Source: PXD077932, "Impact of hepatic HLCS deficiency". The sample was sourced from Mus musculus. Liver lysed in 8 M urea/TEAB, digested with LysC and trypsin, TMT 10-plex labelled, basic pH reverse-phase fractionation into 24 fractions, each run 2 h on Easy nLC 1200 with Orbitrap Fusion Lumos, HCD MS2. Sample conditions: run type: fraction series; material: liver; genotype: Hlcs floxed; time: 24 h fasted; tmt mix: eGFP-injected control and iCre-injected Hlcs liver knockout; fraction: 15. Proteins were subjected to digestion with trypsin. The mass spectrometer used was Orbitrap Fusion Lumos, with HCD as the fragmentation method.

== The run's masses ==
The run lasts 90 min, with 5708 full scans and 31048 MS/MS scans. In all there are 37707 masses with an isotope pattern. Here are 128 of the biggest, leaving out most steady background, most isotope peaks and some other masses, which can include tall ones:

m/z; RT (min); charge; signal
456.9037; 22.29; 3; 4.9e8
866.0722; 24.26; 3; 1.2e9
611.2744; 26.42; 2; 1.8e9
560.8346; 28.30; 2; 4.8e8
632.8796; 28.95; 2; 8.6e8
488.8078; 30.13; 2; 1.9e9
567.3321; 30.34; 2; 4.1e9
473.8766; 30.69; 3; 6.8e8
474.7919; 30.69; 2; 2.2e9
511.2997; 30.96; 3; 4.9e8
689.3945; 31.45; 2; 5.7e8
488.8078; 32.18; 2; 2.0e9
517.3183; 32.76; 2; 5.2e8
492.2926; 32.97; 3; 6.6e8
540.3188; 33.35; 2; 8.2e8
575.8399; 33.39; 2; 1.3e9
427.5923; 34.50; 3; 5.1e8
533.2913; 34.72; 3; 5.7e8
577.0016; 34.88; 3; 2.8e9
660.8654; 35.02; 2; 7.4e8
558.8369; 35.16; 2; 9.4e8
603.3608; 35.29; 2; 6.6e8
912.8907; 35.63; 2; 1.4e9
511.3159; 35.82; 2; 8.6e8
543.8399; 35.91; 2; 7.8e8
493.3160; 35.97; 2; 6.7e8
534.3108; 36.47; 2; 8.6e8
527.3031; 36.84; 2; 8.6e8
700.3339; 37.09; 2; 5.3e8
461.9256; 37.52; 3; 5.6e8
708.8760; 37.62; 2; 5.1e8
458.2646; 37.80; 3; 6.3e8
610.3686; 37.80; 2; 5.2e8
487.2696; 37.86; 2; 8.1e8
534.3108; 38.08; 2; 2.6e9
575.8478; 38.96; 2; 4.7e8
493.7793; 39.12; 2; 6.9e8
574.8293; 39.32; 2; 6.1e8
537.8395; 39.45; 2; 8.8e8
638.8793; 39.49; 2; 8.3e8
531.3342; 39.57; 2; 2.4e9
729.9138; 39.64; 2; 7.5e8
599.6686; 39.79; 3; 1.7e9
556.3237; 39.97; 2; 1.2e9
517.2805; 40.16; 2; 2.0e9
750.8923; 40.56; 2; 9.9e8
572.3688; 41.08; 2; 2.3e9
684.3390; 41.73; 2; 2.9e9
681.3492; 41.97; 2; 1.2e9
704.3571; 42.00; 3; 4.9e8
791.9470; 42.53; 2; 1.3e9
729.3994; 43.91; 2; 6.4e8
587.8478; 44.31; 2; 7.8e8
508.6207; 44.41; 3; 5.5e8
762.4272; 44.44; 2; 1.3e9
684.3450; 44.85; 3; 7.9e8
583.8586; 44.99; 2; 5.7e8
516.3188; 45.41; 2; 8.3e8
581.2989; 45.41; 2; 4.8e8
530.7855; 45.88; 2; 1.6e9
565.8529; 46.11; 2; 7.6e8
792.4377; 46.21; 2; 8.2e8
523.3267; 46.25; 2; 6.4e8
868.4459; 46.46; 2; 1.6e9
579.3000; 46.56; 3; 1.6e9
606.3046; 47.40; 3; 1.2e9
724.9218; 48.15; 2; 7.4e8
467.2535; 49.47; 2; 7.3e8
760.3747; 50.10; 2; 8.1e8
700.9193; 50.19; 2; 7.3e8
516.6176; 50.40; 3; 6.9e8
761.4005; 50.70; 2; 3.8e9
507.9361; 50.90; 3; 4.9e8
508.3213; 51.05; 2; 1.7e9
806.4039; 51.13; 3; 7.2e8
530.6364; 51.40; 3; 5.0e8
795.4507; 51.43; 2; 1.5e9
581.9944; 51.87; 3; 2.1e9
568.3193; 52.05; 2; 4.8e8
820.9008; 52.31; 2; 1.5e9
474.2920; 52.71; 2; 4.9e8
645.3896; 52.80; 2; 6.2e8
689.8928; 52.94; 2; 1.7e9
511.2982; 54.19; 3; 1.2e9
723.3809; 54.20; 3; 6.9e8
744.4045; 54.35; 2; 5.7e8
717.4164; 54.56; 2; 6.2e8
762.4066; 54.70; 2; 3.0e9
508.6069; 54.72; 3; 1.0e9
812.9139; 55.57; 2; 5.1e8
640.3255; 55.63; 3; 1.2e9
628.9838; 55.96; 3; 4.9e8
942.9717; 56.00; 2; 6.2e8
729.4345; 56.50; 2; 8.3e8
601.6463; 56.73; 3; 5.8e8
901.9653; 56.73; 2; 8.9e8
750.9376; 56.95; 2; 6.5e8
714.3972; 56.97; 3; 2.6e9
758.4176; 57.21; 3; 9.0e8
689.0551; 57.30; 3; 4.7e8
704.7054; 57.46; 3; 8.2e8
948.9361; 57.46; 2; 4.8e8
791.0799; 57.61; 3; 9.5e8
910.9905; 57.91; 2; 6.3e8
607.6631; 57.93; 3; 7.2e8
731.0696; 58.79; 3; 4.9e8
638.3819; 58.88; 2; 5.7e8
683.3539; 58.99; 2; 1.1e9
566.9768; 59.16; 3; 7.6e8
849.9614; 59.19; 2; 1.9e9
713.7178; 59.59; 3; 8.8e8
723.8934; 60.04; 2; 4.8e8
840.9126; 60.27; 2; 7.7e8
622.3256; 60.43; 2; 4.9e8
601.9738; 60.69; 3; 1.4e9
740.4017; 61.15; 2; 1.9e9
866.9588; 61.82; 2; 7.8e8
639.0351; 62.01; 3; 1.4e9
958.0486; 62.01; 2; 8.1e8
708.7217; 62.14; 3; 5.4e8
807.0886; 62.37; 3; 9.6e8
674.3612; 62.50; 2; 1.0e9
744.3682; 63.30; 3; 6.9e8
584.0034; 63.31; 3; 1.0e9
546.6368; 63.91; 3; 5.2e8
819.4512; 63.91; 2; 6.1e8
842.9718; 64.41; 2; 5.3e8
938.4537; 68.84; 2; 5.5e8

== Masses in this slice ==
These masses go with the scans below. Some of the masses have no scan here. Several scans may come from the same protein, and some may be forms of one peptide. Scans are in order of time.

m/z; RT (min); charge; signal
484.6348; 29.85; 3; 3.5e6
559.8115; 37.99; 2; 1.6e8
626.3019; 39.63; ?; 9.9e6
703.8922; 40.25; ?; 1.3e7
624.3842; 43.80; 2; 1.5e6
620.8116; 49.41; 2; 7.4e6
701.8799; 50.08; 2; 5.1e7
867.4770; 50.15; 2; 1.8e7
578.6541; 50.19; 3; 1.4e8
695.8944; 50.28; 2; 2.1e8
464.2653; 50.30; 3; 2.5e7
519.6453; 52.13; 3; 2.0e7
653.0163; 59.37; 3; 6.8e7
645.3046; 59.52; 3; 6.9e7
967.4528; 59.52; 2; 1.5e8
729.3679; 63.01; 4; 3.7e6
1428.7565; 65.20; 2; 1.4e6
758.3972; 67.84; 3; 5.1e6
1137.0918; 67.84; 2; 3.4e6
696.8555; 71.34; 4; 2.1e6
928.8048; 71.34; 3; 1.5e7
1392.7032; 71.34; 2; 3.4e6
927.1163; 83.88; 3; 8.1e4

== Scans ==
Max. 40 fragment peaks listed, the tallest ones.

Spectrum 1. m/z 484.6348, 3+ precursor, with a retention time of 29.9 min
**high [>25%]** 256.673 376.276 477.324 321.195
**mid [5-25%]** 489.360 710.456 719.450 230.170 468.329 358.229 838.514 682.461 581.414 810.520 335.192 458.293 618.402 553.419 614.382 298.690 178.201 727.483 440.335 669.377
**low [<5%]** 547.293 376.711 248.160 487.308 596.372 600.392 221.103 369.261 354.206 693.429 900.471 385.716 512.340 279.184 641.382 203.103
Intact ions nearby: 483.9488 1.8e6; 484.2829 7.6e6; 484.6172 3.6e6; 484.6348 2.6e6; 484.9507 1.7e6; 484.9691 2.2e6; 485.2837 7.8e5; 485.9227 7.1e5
Best candidate: RVLVLEQHTK(tmt) - almost certain, 99%
Protein: All-trans-retinol 13,14-reductase (Retsat, Q64FW2)
Matched peaks:
230.17: intact tag
298.69: y3-H2O^2+
369.26: b3
376.28: y1
440.34: a4
468.33: b4
477.32: y2
553.42: a5
581.41: b5
596.37: y3-H2O
614.38: y3
682.46: a6
693.43: b6-NH3
710.46: b6
810.52: a7
838.51: b7

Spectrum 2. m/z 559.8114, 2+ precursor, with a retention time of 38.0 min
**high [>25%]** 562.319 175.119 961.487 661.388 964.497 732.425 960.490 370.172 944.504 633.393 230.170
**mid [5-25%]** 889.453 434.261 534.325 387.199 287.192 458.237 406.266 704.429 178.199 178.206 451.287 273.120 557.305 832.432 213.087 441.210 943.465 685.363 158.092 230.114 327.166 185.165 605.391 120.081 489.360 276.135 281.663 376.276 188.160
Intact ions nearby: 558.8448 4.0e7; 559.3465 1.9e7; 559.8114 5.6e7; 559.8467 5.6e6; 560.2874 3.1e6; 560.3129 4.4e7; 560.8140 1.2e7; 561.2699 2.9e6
Best candidate: (tmt)-GFQVAPDR - almost certain, 99%
Protein: Cytoplasmic aconitate hydratase (Aco1, P28271)
Matched peaks:
120.08: imm(F)
158.09: y1-NH3
175.12: y1
213.09: PD internal
230.17: intact tag
273.12: y2-NH3
276.14: FQ internal
287.19: b1
370.17: y3-NH3
387.20: y3
406.27: a2
434.26: b2
441.21: y4-NH3
458.24: y4
534.33: a3
557.31: y5
562.32: b3
633.39: a4
661.39: b4
685.36: y6
704.43: a5
732.43: b5
832.43: y7
944.50: b7

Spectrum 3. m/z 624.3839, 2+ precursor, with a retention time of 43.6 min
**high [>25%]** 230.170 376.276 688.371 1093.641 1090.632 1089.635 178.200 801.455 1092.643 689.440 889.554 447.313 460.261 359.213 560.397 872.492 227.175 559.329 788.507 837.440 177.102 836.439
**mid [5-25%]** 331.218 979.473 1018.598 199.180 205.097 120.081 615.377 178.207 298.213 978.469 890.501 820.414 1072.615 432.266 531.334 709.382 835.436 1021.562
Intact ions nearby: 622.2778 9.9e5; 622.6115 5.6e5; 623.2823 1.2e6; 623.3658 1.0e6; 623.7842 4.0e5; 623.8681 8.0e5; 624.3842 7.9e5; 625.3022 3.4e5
Best candidate: (tmt)-ETVELAK(tmt) - almost certain, 99%
Protein: N6-Methyl-AMP deaminase (Mapda, Q80SY6)
Matched peaks:
230.17: intact tag
331.22: a1
359.21: b1
376.28: y1
432.27: a2
447.31: y2
460.26: b2
531.33: a3
559.33: b3
560.40: y3
615.38: p-H2O^2+
688.37: b4
689.44: y4
788.51: y5
801.46: b5
872.49: b6
889.55: y6

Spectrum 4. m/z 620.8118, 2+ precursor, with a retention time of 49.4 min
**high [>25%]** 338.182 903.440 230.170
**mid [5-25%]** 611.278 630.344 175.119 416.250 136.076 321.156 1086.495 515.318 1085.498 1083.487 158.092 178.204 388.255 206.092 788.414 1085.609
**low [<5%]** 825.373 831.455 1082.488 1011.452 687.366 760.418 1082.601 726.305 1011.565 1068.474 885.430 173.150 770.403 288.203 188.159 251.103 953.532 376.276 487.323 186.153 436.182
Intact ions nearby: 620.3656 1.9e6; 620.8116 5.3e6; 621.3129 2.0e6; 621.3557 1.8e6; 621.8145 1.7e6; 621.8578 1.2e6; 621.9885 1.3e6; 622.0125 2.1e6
Best candidate: (tmt)-WVDGTDYR - almost certain, 99%
Protein: Asialoglycoprotein receptor 2 (Asgr2, P24721)
Matched peaks:
136.08: imm(Y)
158.09: y1-NH3
175.12: y1
230.17: intact tag
321.16: y2-NH3
338.18: y2
388.26: a1
416.25: b1
436.18: y3-NH3
487.32: a2
515.32: b2
611.28: y5
630.34: b3
687.37: b4
726.31: y6
760.42: a5
770.40: b5-H2O
788.41: b5
825.37: y7
885.43: b6-H2O
903.44: b6

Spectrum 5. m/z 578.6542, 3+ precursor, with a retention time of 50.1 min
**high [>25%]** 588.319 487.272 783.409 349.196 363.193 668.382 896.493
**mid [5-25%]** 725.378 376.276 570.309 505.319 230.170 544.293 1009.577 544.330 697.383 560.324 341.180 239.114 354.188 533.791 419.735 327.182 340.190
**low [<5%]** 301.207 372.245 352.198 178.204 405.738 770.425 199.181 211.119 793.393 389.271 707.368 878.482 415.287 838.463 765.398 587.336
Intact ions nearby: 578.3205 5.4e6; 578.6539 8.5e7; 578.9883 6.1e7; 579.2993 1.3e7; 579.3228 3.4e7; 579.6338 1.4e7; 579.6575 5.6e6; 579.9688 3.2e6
Best candidate: (tmt)-AADTHLIDYEK(tmt) - almost certain, 99%
Protein: Ectonucleoside triphosphate diphosphohydrolase 5 (Entpd5, Q9WUZ9)
Matched peaks:
211.12: TH-CO internal
230.17: intact tag
239.11: TH internal
301.21: b1
352.20: THL internal
354.19: b5-H2O^2+
363.19: b5^2+
372.25: b2
376.28: y1
419.74: b6^2+
487.27: b3
505.32: y2
533.79: b8^2+
560.32: a4
570.31: b4-H2O
588.32: b4
668.38: y3
697.38: a5
707.37: b5-H2O
725.38: b5
765.40: y4-H2O
783.41: y4
838.46: b6
878.48: y5-H2O
896.49: y5
1009.58: y6

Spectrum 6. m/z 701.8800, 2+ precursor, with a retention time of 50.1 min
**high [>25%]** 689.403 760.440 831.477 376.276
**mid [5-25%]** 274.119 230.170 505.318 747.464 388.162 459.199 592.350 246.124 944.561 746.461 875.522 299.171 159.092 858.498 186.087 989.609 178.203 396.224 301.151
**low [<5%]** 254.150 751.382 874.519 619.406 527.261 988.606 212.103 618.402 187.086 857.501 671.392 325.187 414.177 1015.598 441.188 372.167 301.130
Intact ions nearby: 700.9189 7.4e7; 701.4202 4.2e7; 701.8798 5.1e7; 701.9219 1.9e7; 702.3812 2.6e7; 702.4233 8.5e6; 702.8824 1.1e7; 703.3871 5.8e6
Best candidate: SWNALAAPSEK(tmt) - almost certain, 99%
Protein: Cytoplasmic aconitate hydratase (Aco1, P28271)
Matched peaks:
159.09: imm(W)
186.09: NA internal
230.17: intact tag
246.12: a2
274.12: b2
299.17: NAL internal
301.13: WN internal
372.17: WNA internal
376.28: y1
388.16: b3
441.19: b4-H2O
459.20: b4
505.32: y2
592.35: y3
671.39: y4-H2O
689.40: y4
760.44: y5
831.48: y6
944.56: y7
1015.60: y8

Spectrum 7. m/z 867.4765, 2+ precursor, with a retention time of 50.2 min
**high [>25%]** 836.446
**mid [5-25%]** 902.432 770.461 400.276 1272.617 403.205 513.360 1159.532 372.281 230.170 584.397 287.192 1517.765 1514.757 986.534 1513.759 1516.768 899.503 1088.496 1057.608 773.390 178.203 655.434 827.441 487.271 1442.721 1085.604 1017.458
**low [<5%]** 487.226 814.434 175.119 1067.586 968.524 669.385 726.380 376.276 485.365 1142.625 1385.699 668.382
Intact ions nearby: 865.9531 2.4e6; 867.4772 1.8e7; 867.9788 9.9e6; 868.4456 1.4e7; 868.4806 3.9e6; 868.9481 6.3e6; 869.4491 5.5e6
The same neutral mass as scan 5, at another charge and at about the same time. Recurring here: scan 5's b3, y1 and y3.
Best candidate: (tmt)-AADTHLIDYEK(tmt) - about even, 60% / (tmt)-AEM(ox)THSK(tmt)SGRR - less likely, 10%
More than one peptide fits the precursor and some of the fragments.
Protein: Ectonucleoside triphosphate diphosphohydrolase 5 (Entpd5, Q9WUZ9), if the peptide is right
Matched peaks, taking the likeliest candidate:
230.17: intact tag
376.28: y1
487.27: b3
668.38: y3
Likely co-fragmented peptide: (tmt)-GILAADESVGTM(ox)GNR, charge 2, m/z 868.45; its peaks: y1 175.12, b2 400.28, b3 513.36, b4 584.40, b5 655.43, b6 770.46, b7 899.50, b8 986.53, b9 1085.60, b10 1142.63

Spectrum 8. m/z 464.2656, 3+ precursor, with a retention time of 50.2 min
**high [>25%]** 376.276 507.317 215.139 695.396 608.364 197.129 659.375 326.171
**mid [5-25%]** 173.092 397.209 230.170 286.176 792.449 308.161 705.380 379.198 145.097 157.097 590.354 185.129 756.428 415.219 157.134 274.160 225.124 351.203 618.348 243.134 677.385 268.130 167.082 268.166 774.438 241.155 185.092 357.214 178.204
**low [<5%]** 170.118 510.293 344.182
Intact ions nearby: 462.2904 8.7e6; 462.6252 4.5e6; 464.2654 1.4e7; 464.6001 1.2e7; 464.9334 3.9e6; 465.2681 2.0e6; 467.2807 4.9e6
Best candidate: EITALAPSTMK(tmt) - almost certain, 99%
Protein: Actin, cytoplasmic 2 (Actg1, P63260) (or a close relative)
Matched peaks:
145.10: TA-CO internal
157.10: PS-CO internal
157.13: AL-CO internal
167.08: PS-H2O internal
173.09: TA internal
185.09: PS internal
185.13: AL internal
215.14: a2
225.12: b2-H2O
230.17: intact tag
243.13: b2
268.17: ITA-H2O internal
286.18: ITA internal
326.17: b3-H2O
344.18: b3
357.21: TALA internal
376.28: y1
397.21: b4-H2O
415.22: b4
507.32: y2
510.29: b5-H2O
590.35: y3-H2O
608.36: y3
677.39: y4-H2O
695.40: y4
774.44: y5-H2O
792.45: y5

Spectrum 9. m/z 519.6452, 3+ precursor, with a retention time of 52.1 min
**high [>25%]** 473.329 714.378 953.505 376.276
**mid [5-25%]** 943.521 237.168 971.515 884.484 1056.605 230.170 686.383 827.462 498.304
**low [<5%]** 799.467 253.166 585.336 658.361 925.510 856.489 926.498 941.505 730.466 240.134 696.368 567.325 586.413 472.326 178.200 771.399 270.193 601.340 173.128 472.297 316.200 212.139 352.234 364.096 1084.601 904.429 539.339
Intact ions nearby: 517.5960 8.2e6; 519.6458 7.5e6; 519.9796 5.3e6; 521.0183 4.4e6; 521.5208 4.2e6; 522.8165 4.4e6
Best candidate: LRVESELGSLPK(tmt) - almost certain, 99%
Protein: Peroxisomal membrane protein 2 (Pxmp2, Q5D073)
Matched peaks:
230.17: intact tag
237.17: y2^2+
253.17: b2-NH3
270.19: b2
352.23: b3-NH3
376.28: y1
473.33: y2
498.30: b4
567.33: b5-H2O
585.34: b5
586.41: y3
686.38: a6
696.37: b6-H2O
714.38: b6
730.47: y5
799.47: a7
827.46: b7
856.49: a8
884.48: b8
943.52: a9
953.51: b9-H2O
971.52: b9
1056.61: a10
1084.60: b10

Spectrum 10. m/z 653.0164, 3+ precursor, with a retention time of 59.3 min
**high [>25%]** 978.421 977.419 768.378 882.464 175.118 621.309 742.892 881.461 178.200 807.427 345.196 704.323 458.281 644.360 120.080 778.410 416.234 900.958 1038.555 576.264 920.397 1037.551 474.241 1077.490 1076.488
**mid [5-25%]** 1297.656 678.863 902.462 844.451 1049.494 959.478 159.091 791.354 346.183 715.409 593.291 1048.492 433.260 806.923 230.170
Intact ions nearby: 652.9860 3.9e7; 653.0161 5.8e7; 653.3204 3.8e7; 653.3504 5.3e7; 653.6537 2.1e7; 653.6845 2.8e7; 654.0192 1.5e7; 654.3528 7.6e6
Best candidate: (tmt)-DIWPTRDEIQAVER - almost certain, 99%
Protein: Cytoplasmic aconitate hydratase (Aco1, P28271)
Matched peaks:
159.09: imm(W)
175.12: y1
230.17: intact tag
345.20: b1
458.28: b2
644.36: b3
715.41: y6
806.92: y13^2+
844.45: y7
959.48: y8
Likely co-fragmented peptide: (tmt)-GEC(cam)QSEGVLFFQGNR, charge 3, m/z 652.99; its peaks: y3 346.18, b2 416.23, y4 474.24, b3 576.26, y5 621.31, b4 704.32, y6 768.38, b5 791.35, y7 881.46, b6 920.40, b7 977.42, y9 1037.55, b8 1076.49

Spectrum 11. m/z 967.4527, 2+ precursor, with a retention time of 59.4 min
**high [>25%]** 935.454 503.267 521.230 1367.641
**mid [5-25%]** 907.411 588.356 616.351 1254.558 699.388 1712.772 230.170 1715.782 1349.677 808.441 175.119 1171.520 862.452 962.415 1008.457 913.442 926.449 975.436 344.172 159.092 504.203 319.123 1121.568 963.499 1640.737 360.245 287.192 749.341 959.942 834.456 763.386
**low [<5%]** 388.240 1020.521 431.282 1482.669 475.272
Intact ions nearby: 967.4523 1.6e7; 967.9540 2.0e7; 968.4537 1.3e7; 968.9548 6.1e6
Best candidate: (tmt)-GTDIM(ox)YTGTLDC(cam)WR - almost certain, 99%
Protein: ADP/ATP translocase 2 (Slc25a5, P51881)
Matched peaks:
159.09: imm(W)
175.12: y1
230.17: intact tag
287.19: b1
344.17: y2-NH3
360.25: a2
388.24: b2
475.27: a3
503.27: b3
504.20: y3-NH3
521.23: y3
588.36: a4
616.35: b4
699.39: b5-CH4SO
749.34: y5
763.39: b5
862.45: b6-CH4SO
907.41: y7
926.45: b6
935.45: p-CH4SO^2+
963.50: b7-CH4SO
1008.46: y8
1020.52: b8-CH4SO
1121.57: b9-CH4SO
1171.52: y9
1254.56: y10-CH4SO
1349.68: b11-CH4SO
1367.64: y11-CH4SO
1482.67: y12-CH4SO

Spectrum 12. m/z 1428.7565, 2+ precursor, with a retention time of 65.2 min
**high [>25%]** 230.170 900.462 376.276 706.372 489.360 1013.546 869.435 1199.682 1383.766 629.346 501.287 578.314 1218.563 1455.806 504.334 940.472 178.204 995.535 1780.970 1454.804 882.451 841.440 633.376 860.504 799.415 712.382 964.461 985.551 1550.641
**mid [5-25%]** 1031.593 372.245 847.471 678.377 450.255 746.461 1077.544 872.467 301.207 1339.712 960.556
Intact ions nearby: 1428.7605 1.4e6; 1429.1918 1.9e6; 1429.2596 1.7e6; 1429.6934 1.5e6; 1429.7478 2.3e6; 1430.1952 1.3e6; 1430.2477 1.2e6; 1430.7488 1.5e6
Best candidate: (tmt)-AAEQM(ox)STLPIDAPSPLENLEQK(tmt) - almost certain, 99%
Protein: Microtubule-associated protein 4 (Map4, P27546)
Matched peaks:
230.17: intact tag
301.21: b1
372.25: b2
376.28: y1
501.29: b3
504.33: y2
629.35: b4
633.38: y3
712.38: b5-CH4SO
746.46: y4
799.42: b6-CH4SO
860.50: y5
900.46: b7-CH4SO
964.46: b7
1013.55: b8-CH4SO
1077.54: b8
1199.68: y8
1383.77: y10
1454.80: y11
1455.81: y11 13C

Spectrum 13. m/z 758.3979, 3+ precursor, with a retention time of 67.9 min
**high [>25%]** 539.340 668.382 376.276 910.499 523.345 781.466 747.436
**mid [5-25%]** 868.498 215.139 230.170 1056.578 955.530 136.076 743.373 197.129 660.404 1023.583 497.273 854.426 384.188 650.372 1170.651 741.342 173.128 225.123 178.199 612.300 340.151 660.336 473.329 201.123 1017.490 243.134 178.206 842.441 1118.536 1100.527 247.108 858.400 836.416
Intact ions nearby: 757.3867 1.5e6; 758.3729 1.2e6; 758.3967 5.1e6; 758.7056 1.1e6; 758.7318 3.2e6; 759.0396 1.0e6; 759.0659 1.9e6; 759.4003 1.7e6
Best candidate: EIDPGTQLYTVTSSLEYK(tmt) - almost certain, 99%
Protein: CD166 antigen (Alcam, Q61490)
Matched peaks:
136.08: imm(Y)
173.13: TV-CO internal
201.12: TV internal
215.14: a2
225.12: b2-H2O
230.17: intact tag
243.13: b2
340.15: b3-H2O
376.28: y1
384.19: PGTQ internal
497.27: PGTQL internal
539.34: y2
650.37: y3-H2O
660.34: PGTQLY internal
668.38: y3
741.34: b7
781.47: y4
836.42: b8-H2O
854.43: b8
868.50: y5
955.53: y6
1017.49: b9
1056.58: y7
1100.53: b10-H2O
1118.54: b10

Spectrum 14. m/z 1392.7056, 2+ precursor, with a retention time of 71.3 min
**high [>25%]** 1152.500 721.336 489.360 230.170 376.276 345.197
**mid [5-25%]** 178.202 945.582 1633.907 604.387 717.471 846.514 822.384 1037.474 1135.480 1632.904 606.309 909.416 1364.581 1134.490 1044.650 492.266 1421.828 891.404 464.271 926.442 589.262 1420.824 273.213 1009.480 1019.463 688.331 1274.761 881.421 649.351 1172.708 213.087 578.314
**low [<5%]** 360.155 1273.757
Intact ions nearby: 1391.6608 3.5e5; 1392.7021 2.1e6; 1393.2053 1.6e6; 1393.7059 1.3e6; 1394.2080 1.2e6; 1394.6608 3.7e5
Best candidate: (tmt)-DFNDTSQDPDFTQVVELDLK(tmt) - almost certain, 99%
Protein: Cytoplasmic aconitate hydratase (Aco1, P28271)
Matched peaks:
213.09: DP internal
230.17: intact tag
345.20: b1
360.16: PDF internal
376.28: y1
464.27: a2
489.36: y2
492.27: b2
578.31: a3
589.26: PDFTQ internal
604.39: y3
606.31: b3
688.33: PDFTQV internal
717.47: y4
721.34: b4
822.38: b5
846.51: y5
881.42: a6
891.40: b6-H2O
909.42: b6
945.58: y6
1009.48: a7
1019.46: b7-H2O
1037.47: b7
1044.65: y7
1134.49: b8-H2O
1135.48: b8-NH3
1152.50: b8
1172.71: y8
1273.76: y9
1274.76: y9 13C
1364.58: b10
1420.82: y10
1421.83: y10 13C
1632.90: y12
1633.91: y12 13C

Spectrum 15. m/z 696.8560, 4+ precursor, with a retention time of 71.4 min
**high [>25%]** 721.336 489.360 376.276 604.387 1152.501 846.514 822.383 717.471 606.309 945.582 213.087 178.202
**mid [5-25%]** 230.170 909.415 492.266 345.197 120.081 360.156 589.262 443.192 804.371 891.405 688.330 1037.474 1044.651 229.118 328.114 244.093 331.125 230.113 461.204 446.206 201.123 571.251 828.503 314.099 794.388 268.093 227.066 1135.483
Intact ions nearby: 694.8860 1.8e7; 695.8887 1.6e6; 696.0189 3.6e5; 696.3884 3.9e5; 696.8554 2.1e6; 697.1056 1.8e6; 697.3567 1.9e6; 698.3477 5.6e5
The same neutral mass as scan 14, at another charge and at about the same time. The peaks in common include scan 14's b8, y1, y2, y3, y4, y5, y6 and y7.
Best candidate: (tmt)-DFNDTSQDPDFTQVVELDLK(tmt) - almost certain, 99%
Protein: Cytoplasmic aconitate hydratase (Aco1, P28271)
Matched peaks:
120.08: imm(F)
201.12: VE-CO internal
213.09: DP internal
229.12: VE internal
230.11: TQ internal
230.17: intact tag
244.09: QD internal
328.11: DPD internal
331.13: NDT internal
345.20: b1
360.16: PDF internal
376.28: y1
461.20: PDFT internal
489.36: y2
492.27: b2
589.26: PDFTQ internal
604.39: y3
606.31: b3
688.33: PDFTQV internal
717.47: y4
721.34: b4
794.39: a5
804.37: b5-H2O
822.38: b5
828.50: y5-H2O
846.51: y5
891.41: b6-H2O
909.42: b6
945.58: y6
1037.47: b7
1044.65: y7
1135.48: b8-NH3
1152.50: b8

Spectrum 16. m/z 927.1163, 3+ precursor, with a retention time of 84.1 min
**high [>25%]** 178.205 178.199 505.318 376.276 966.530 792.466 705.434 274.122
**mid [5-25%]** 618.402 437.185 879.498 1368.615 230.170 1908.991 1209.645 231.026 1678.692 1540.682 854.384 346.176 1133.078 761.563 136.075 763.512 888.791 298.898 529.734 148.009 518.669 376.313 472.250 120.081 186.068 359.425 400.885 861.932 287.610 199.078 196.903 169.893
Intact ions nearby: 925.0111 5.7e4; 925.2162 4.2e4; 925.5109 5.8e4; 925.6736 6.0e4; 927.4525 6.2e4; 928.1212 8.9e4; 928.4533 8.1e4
Best candidate: LC(cam)YVALDFEQEMATAASSSSLEK(tmt) - almost certain, 99%
Protein: Actin, cytoplasmic 2 (Actg1, P63260) (or a close relative)
Matched peaks:
120.08: imm(F)
136.08: imm(Y)
230.17: intact tag
274.12: b2
376.28: y1
437.19: b3
505.32: y2
618.40: y3
705.43: y4
792.47: y5
879.50: y6
966.53: y7
1209.65: y10
1368.62: b11

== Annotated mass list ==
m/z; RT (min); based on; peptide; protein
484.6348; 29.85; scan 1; RVLVLEQHTK(tmt); Retsat
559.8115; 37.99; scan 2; (tmt)-GFQVAPDR; Aco1
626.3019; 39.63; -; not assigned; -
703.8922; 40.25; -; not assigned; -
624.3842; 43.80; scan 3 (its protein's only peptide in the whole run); (tmt)-ETVELAK(tmt); Mapda (rests on one peptide)
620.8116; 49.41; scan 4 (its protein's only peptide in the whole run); (tmt)-WVDGTDYR; Asgr2 (rests on one peptide)
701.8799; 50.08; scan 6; SWNALAAPSEK(tmt); Aco1
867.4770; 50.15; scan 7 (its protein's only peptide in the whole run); (tmt)-AADTHLIDYEK(tmt) (uncertain); Entpd5, if the peptide is right (rests on one peptide)
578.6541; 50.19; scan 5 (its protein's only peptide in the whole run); (tmt)-AADTHLIDYEK(tmt); Entpd5 (rests on one peptide)
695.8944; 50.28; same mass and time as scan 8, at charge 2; EITALAPSTMK(tmt); Actg1 (or a close relative)
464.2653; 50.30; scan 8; EITALAPSTMK(tmt); Actg1 (or a close relative)
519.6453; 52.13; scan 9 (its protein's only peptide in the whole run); LRVESELGSLPK(tmt); Pxmp2 (rests on one peptide)
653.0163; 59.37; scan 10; (tmt)-DIWPTRDEIQAVER; Aco1
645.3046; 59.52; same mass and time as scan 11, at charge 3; (tmt)-GTDIM(ox)YTGTLDC(cam)WR; Slc25a5
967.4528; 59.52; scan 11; (tmt)-GTDIM(ox)YTGTLDC(cam)WR; Slc25a5
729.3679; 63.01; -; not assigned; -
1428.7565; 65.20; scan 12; (tmt)-AAEQM(ox)STLPIDAPSPLENLEQK(tmt); Map4
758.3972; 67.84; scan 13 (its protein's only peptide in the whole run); EIDPGTQLYTVTSSLEYK(tmt); Alcam (rests on one peptide)
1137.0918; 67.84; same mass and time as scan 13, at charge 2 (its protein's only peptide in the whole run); EIDPGTQLYTVTSSLEYK(tmt); Alcam (rests on one peptide)
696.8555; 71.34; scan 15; (tmt)-DFNDTSQDPDFTQVVELDLK(tmt); Aco1
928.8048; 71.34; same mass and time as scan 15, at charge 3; (tmt)-DFNDTSQDPDFTQVVELDLK(tmt); Aco1
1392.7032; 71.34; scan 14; (tmt)-DFNDTSQDPDFTQVVELDLK(tmt); Aco1
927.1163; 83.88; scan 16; LC(cam)YVALDFEQEMATAASSSSLEK(tmt); Actg1 (or a close relative)

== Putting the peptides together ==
- Scans 2, 6, 10, 14 and 15: 4 peptides of Cytoplasmic aconitate hydratase (Aco1, P28271). These scans cover residues 345-364, 401-408, 588-601 and 622-632 of its 889 residues.
- Scans 8 and 16: 2 peptides of Actin, cytoplasmic 2 (Actg1, P63260). These scans cover residues 216-238 and 316-326 of its 375 residues. Each could also come from a close relative.